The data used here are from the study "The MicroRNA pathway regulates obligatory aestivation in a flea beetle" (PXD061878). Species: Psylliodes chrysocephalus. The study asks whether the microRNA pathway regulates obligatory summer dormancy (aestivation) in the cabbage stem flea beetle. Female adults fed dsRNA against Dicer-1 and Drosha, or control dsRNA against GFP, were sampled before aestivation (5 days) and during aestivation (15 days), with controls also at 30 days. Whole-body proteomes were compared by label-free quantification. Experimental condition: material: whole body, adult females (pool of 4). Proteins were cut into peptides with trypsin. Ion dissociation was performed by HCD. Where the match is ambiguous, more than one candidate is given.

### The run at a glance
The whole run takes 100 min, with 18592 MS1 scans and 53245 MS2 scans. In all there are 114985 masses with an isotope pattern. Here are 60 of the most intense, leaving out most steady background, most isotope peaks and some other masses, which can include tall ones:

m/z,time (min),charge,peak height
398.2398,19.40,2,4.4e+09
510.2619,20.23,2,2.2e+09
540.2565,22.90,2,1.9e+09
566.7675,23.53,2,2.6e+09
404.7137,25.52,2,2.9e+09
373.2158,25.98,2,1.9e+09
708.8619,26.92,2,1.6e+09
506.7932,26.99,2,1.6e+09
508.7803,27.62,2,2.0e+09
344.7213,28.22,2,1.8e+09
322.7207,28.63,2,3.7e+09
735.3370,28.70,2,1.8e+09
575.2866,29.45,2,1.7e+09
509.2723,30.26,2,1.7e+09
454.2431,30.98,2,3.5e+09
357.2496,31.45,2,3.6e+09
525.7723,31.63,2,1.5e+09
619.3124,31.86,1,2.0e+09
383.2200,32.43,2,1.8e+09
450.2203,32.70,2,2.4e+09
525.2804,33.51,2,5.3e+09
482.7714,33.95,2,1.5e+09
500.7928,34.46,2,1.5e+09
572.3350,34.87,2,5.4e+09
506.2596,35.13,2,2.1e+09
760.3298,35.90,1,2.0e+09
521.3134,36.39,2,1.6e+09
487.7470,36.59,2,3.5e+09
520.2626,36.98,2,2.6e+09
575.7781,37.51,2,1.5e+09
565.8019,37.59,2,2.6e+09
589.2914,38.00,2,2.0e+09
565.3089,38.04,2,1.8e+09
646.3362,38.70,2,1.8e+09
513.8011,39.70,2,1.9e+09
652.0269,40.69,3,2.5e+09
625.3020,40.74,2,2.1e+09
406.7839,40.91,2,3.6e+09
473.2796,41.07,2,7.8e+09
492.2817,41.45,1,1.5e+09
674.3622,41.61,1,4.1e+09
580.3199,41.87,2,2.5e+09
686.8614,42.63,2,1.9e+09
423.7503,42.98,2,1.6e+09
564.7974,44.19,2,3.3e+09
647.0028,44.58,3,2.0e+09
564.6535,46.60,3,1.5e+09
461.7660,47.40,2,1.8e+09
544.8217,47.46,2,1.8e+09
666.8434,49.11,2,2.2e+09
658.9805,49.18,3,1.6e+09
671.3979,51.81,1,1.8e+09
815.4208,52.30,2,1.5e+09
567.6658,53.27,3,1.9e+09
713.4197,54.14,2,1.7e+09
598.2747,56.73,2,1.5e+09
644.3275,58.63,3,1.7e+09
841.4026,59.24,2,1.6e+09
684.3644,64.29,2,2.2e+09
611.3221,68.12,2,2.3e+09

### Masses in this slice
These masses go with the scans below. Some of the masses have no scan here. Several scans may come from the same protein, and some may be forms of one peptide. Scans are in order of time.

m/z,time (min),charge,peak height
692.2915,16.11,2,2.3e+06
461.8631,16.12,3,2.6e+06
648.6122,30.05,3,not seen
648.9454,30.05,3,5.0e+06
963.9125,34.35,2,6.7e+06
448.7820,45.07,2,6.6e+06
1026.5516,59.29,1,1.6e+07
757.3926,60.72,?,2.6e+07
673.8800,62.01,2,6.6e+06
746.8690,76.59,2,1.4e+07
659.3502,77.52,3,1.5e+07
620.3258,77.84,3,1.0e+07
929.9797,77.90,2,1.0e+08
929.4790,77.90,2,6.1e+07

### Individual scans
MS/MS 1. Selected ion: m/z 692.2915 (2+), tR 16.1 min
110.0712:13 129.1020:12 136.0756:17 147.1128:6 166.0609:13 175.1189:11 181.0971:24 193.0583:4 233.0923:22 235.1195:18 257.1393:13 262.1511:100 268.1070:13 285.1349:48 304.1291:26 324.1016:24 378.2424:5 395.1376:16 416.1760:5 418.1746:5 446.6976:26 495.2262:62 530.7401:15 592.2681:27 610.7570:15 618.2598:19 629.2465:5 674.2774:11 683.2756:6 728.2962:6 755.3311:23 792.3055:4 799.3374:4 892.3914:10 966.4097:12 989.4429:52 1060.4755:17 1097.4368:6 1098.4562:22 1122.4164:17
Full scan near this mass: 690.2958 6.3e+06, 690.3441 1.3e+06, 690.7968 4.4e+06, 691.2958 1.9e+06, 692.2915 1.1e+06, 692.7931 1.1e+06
Fragment assignments: {"175.12": "y1", "262.15": "y2", "592.27": "y6", "755.33": "y7", "892.39": "y8", "446.70": "y8(2+)", "989.44": "y9", "495.23": "y9(2+)", "1060.48": "y10", "530.74": "y10(2+)", "610.76": "y11(2+)", "324.10": "b2", "395.14": "b3", "629.25": "b5", "792.31": "b6", "1122.42": "b10", "683.28": "prec-H2O(2+)", "235.12": "int(PH)", "110.07": "immonium H", "136.08": "immonium Y"}
Plausible peptides: {"YC[+57.0215]APHYGGTDSR": "99%"}
From: VWFC domain-containing protein (PSYICH_LOCUS4087, A0A9P0G5D0)

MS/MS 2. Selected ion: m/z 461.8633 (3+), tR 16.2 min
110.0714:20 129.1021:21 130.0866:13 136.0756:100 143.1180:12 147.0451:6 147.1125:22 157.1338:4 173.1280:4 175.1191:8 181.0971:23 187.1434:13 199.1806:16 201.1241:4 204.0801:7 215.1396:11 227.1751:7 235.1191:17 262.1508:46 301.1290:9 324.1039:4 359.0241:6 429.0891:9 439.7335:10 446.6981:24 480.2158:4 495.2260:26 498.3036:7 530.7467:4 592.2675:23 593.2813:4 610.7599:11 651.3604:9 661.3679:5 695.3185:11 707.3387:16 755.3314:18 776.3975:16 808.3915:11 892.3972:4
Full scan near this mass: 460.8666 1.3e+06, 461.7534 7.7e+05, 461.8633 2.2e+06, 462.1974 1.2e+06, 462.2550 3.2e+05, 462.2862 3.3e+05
The same neutral mass as scan 1, at another charge and at about the same time. Recurring here: scan 1's y2, y6, y7, y8, y8(2+), y9(2+), y10(2+) and y11(2+).
Fragment assignments: {"175.12": "y1", "262.15": "y2", "592.27": "y6", "755.33": "y7", "892.40": "y8", "446.70": "y8(2+)", "495.23": "y9(2+)", "530.75": "y10(2+)", "610.76": "y11(2+)", "324.10": "b2", "235.12": "int(PH)", "301.13": "int(HY)", "110.07": "immonium H", "136.08": "immonium Y"}
Plausible peptides: {"YC[+57.0215]APHYGGTDSR": "99%"}
From: VWFC domain-containing protein (PSYICH_LOCUS4087, A0A9P0G5D0)

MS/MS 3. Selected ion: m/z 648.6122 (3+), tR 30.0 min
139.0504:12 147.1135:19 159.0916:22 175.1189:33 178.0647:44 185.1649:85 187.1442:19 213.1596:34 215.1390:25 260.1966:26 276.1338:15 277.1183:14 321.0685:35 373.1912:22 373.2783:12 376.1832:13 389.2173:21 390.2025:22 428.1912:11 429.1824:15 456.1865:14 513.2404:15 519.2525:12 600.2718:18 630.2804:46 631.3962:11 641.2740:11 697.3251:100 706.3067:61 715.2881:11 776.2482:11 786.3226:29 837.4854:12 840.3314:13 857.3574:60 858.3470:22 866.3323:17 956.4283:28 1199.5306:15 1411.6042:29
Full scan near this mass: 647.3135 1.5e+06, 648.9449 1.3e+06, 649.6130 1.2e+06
Fragment assignments: {"147.11": "y1", "376.18": "y3", "513.24": "y4", "600.27": "y5", "697.33": "y6", "857.36": "y7", "429.18": "y7(2+)", "956.43": "y8", "1199.53": "y10", "1411.60": "y12", "706.31": "y12(2+)", "786.32": "y13(2+)", "866.33": "y14(2+)", "213.16": "b2", "373.19": "b3", "630.28": "b5", "840.33": "y7-NH3", "185.16": "a2", "321.07": "int(C[+57.0215]C[+57.0215])", "456.19": "int(PDGW)", "715.29": "int(PDGWVC[+57.0215])", "159.09": "immonium W"}
Plausible peptides: {"VLC[+57.0215]C[+57.0215]PDGWVC[+57.0215]PSHNDK": "99%"}
From: VWFC domain-containing protein (PSYICH_LOCUS4087, A0A9P0G5D0)

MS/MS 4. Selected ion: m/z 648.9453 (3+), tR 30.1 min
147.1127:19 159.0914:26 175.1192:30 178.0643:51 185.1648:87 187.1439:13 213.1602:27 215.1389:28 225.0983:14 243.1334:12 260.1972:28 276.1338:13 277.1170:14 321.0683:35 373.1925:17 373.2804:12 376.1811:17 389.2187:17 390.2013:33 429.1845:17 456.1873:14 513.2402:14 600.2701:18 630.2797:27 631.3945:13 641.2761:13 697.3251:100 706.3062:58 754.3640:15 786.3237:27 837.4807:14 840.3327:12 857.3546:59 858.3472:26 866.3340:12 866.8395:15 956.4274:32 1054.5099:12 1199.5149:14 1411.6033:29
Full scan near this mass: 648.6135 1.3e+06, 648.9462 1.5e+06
Fragment assignments: {"147.11": "y1", "376.18": "y3", "513.24": "y4", "600.27": "y5", "697.33": "y6", "857.35": "y7", "429.18": "y7(2+)", "956.43": "y8", "1199.51": "y10", "1411.60": "y12", "706.31": "y12(2+)", "786.32": "y13(2+)", "866.33": "y14(2+)", "213.16": "b2", "373.19": "b3", "630.28": "b5", "840.33": "y7-NH3", "185.16": "a2", "225.10": "int(SH)", "321.07": "int(C[+57.0215]C[+57.0215])", "456.19": "int(PDGW)", "159.09": "immonium W", "866.84": "y14(2+)+i"}
Plausible peptides: {"VLC[+57.0215]C[+57.0215]PDGWVC[+57.0215]PSHNDK via the M+1 peak": "99%"}
From: VWFC domain-containing protein (PSYICH_LOCUS4087, A0A9P0G5D0)

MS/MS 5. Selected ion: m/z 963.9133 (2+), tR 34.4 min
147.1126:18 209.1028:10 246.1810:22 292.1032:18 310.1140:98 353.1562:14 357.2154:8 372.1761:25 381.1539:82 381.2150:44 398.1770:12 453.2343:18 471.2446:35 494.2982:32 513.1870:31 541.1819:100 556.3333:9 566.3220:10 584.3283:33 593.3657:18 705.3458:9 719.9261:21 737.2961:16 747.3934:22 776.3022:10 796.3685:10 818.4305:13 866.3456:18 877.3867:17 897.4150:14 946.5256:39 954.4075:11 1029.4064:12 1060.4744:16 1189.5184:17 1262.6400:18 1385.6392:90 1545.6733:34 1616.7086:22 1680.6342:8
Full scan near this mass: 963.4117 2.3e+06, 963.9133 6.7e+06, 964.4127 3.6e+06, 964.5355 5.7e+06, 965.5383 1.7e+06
Fragment assignments: {"147.11": "y1", "246.18": "y2", "796.37": "y6", "897.42": "y7", "1060.47": "y8", "1189.52": "y9", "1385.64": "y11", "1545.67": "y12", "1616.71": "y13", "877.39": "y14(2+)", "310.11": "b3", "381.15": "b4", "541.18": "b5", "737.30": "b7", "866.35": "b8", "1029.41": "b9", "776.30": "b13(2+)", "1680.63": "b14", "357.22": "y3-H2O", "292.10": "b3-H2O", "353.16": "a4", "513.19": "a5", "954.41": "prec-H2O(2+)", "209.10": "int(HA)"}
Plausible peptides: {"DGHAC[+57.0215]PVEYTC[+57.0215]NFEVK via the M+1 peak": "99%"}
From: VWFC domain-containing protein (PSYICH_LOCUS4087, A0A9P0G5D0)

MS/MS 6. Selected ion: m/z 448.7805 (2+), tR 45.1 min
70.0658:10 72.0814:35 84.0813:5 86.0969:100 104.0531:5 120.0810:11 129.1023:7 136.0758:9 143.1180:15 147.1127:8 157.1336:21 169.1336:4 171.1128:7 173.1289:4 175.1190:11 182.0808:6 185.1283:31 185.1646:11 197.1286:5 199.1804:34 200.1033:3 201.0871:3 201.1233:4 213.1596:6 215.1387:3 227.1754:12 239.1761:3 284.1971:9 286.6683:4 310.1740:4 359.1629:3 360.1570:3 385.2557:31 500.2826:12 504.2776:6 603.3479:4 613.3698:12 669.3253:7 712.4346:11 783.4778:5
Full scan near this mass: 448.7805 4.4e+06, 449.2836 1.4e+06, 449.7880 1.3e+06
Fragment assignments: {"175.12": "y1", "385.26": "y3", "500.28": "y4", "613.37": "y5", "712.43": "y6", "783.48": "y7", "185.13": "b2", "284.20": "b3", "157.13": "a2", "143.12": "int(AV-CO)", "171.11": "int(AV)", "185.16": "int(VL-CO)", "213.16": "int(VL)", "70.07": "immonium P", "72.08": "immonium V", "86.10": "immonium L/I"}
Plausible peptides: {"LAVLDPLR": "99%"}
From: Geranylgeranyl transferase type-2 subunit alpha (PSYICH_LOCUS9155, A0A9P0CZA6)

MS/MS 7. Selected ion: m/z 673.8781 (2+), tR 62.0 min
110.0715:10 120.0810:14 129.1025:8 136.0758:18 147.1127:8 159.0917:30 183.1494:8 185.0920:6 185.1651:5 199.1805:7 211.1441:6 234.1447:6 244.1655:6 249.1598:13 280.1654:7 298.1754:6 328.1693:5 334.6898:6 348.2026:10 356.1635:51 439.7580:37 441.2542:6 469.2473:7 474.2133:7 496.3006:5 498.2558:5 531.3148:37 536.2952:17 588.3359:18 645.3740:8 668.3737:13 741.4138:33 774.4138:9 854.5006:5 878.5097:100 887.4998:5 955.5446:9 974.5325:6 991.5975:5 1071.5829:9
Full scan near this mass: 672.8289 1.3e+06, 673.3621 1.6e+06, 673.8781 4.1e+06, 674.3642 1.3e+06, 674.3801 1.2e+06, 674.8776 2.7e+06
Fragment assignments: {"147.11": "y1", "234.14": "y2", "531.31": "y5", "668.37": "y6", "334.69": "y6(2+)", "878.51": "y8", "439.76": "y8(2+)", "991.60": "y9", "496.30": "y9(2+)", "356.16": "b3", "469.25": "b4", "129.10": "y1-H2O", "328.17": "a3", "441.25": "a4", "183.15": "int(IP-CO)", "211.14": "int(IP)", "280.17": "int(PTV-H2O)", "298.18": "int(PTV)", "348.20": "int(PLH)", "645.37": "int(PLHPTV)", "110.07": "immonium H"}
Plausible peptides: {"C[+39.9949]VLIPLHPTVSK": "70%"}
From: Uncharacterized protein (PSYICH_LOCUS4752, A0A9P0CTI7), if the peptide is right

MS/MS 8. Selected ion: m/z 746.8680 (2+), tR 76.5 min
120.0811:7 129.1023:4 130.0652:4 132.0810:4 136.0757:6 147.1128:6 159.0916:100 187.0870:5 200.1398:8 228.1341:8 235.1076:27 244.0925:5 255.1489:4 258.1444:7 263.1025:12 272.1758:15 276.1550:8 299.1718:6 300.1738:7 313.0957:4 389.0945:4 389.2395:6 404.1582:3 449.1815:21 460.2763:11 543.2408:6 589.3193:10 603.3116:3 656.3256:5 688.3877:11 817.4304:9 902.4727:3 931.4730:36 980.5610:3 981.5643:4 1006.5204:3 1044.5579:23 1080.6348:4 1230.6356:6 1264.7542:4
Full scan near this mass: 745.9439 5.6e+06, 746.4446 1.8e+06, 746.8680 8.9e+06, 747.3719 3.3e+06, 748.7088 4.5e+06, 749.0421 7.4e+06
Fragment assignments: {"147.11": "y1", "276.16": "y2", "389.24": "y3", "460.28": "y4", "589.32": "y5", "688.39": "y6", "817.43": "y7", "931.47": "y8", "1044.56": "y9", "1230.64": "y10", "263.10": "b2", "449.18": "b3", "129.10": "y1-H2O", "258.14": "y2-H2O", "235.11": "a2", "200.14": "int(LN-CO)", "228.13": "int(LN)", "244.09": "int(NE)", "120.08": "immonium F", "159.09": "immonium W"}
Plausible peptides: {"DFWLNEVEAIEK": "99%"}
From: Phosphoenolpyruvate carboxykinase [GTP] (PSYICH_LOCUS2945, A0A9P0G9B7)

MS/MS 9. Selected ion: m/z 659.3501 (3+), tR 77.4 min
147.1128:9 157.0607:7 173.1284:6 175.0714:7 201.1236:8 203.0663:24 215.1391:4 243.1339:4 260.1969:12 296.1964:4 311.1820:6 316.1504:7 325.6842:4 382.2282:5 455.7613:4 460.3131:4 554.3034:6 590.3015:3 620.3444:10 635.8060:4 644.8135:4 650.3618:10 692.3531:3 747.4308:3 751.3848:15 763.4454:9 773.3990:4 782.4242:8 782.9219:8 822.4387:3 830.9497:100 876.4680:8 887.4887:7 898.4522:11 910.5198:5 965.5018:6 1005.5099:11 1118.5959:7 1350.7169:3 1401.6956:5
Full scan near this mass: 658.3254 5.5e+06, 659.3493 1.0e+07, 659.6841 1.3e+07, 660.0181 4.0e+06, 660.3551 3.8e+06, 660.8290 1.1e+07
Fragment assignments: no ion series assigned
Plausible peptides: unassigned

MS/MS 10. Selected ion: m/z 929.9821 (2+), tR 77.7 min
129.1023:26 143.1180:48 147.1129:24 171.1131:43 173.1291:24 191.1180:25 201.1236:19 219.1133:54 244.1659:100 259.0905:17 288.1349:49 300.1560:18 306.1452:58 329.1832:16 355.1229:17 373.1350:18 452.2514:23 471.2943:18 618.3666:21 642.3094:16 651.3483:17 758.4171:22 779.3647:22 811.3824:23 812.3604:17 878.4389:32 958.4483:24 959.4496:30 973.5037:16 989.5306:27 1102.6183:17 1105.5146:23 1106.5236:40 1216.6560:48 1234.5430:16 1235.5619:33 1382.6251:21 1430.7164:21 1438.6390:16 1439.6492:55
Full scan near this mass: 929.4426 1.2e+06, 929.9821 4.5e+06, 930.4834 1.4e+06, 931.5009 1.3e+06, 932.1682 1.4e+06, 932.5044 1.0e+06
Fragment assignments: {"147.11": "y1", "244.17": "y2", "471.29": "y4", "618.37": "y5", "989.53": "y8", "1102.62": "y9", "1216.66": "y10", "171.11": "b2", "300.16": "b3", "642.31": "b6", "129.10": "y1-H2O", "143.12": "a2", "355.12": "int(EEN-H2O)", "373.14": "int(EEN)"}
Plausible peptides: {"GIEENVNLEELFNIPK via the M+1 peak": "98%"}
From: Phosphoenolpyruvate carboxykinase [GTP] (PSYICH_LOCUS2945, A0A9P0G9B7)

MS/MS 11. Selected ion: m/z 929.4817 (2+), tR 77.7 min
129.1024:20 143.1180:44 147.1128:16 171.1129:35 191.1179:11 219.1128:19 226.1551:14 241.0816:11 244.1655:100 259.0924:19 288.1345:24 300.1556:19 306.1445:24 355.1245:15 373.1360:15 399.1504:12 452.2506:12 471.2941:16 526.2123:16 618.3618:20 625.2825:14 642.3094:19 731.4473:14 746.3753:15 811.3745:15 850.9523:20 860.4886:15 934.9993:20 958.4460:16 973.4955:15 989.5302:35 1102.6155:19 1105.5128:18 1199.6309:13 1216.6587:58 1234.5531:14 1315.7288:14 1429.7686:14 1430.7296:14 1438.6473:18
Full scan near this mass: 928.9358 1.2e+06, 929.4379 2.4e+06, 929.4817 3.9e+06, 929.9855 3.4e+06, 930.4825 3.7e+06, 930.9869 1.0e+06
Fragment assignments: {"147.11": "y1", "244.17": "y2", "471.29": "y4", "618.36": "y5", "731.45": "y6", "860.49": "y7", "989.53": "y8", "1102.62": "y9", "1216.66": "y10", "1315.73": "y11", "1429.77": "y12", "171.11": "b2", "300.16": "b3", "642.31": "b6", "129.10": "y1-H2O", "226.16": "y2-H2O", "1199.63": "y10-NH3", "526.21": "b5-NH3", "625.28": "b6-NH3", "143.12": "a2", "241.08": "int(EE-H2O)", "259.09": "int(EE)", "355.12": "int(EEN-H2O)", "373.14": "int(EEN)"}
Plausible peptides: {"GIEENVNLEELFNIPK": "99%"}
From: Phosphoenolpyruvate carboxykinase [GTP] (PSYICH_LOCUS2945, A0A9P0G9B7)

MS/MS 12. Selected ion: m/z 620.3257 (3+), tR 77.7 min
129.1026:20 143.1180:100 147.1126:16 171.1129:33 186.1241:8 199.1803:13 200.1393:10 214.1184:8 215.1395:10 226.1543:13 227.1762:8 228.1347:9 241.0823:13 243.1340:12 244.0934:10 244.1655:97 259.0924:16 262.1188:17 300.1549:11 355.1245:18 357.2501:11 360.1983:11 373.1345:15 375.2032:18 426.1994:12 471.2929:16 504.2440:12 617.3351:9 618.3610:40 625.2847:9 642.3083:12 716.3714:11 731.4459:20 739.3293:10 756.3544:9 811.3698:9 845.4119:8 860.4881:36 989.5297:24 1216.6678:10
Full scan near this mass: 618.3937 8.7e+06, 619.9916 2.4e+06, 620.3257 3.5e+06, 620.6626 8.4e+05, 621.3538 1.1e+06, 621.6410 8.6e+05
Fragment assignments: {"147.11": "y1", "244.17": "y2", "357.25": "y3", "471.29": "y4", "618.36": "y5", "731.45": "y6", "860.49": "y7", "989.53": "y8", "1216.67": "y10", "171.11": "b2", "300.15": "b3", "642.31": "b6", "756.35": "b7", "129.10": "y1-H2O", "226.15": "y2-H2O", "625.28": "b6-NH3", "739.33": "b7-NH3", "143.12": "a2", "186.12": "int(NV-CO)", "200.14": "int(NL-CO)", "214.12": "int(NV)", "215.14": "int(IE-CO)", "228.13": "int(NL)", "241.08": "int(EE-H2O)", "243.13": "int(IE)", "244.09": "int(EN)", "259.09": "int(EE)", "262.12": "int(FN)", "355.12": "int(EEN-H2O)", "373.13": "int(EEN)", "375.20": "int(LFN)", "504.24": "int(ELFN)"}
Plausible peptides: {"GIEENVNLEELFNIPK via the M+1 peak": "99%"}
From: Phosphoenolpyruvate carboxykinase [GTP] (PSYICH_LOCUS2945, A0A9P0G9B7)

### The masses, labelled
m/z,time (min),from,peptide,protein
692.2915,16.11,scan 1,YC[+57.0215]APHYGGTDSR,VWFC domain-containing protein (A0A9P0G5D0)
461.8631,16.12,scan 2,YC[+57.0215]APHYGGTDSR,VWFC domain-containing protein (A0A9P0G5D0)
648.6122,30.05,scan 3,VLC[+57.0215]C[+57.0215]PDGWVC[+57.0215]PSHNDK,VWFC domain-containing protein (A0A9P0G5D0)
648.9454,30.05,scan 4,VLC[+57.0215]C[+57.0215]PDGWVC[+57.0215]PSHNDK via the M+1 peak,VWFC domain-containing protein (A0A9P0G5D0)
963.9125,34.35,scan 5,DGHAC[+57.0215]PVEYTC[+57.0215]NFEVK via the M+1 peak,VWFC domain-containing protein (A0A9P0G5D0)
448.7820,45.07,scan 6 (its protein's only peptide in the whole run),LAVLDPLR,Geranylgeranyl transferase type-2 subunit alpha (A0A9P0CZA6) (rests on one peptide)
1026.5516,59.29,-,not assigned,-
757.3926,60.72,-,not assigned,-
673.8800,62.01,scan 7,C[+39.9949]VLIPLHPTVSK (uncertain),"Uncharacterized protein (A0A9P0CTI7), if the peptide is right"
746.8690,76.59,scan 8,DFWLNEVEAIEK,Phosphoenolpyruvate carboxykinase [GTP] (A0A9P0G9B7)
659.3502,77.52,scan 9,not assigned,-
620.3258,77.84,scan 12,GIEENVNLEELFNIPK via the M+1 peak,Phosphoenolpyruvate carboxykinase [GTP] (A0A9P0G9B7)
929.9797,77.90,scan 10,GIEENVNLEELFNIPK via the M+1 peak,Phosphoenolpyruvate carboxykinase [GTP] (A0A9P0G9B7)
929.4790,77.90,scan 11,GIEENVNLEELFNIPK,Phosphoenolpyruvate carboxykinase [GTP] (A0A9P0G9B7)

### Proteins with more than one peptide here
- Scans 1, 2, 3, 4 and 5: 3 peptides of VWFC domain-containing protein (PSYICH_LOCUS4087, A0A9P0G5D0). These scans cover residues 42-57 and 195-222 of its 300 residues.
- Scans 8, 10, 11 and 12: 2 peptides of Phosphoenolpyruvate carboxykinase [GTP] (PSYICH_LOCUS2945, A0A9P0G9B7). These scans cover residues 592-619 of its 647 residues.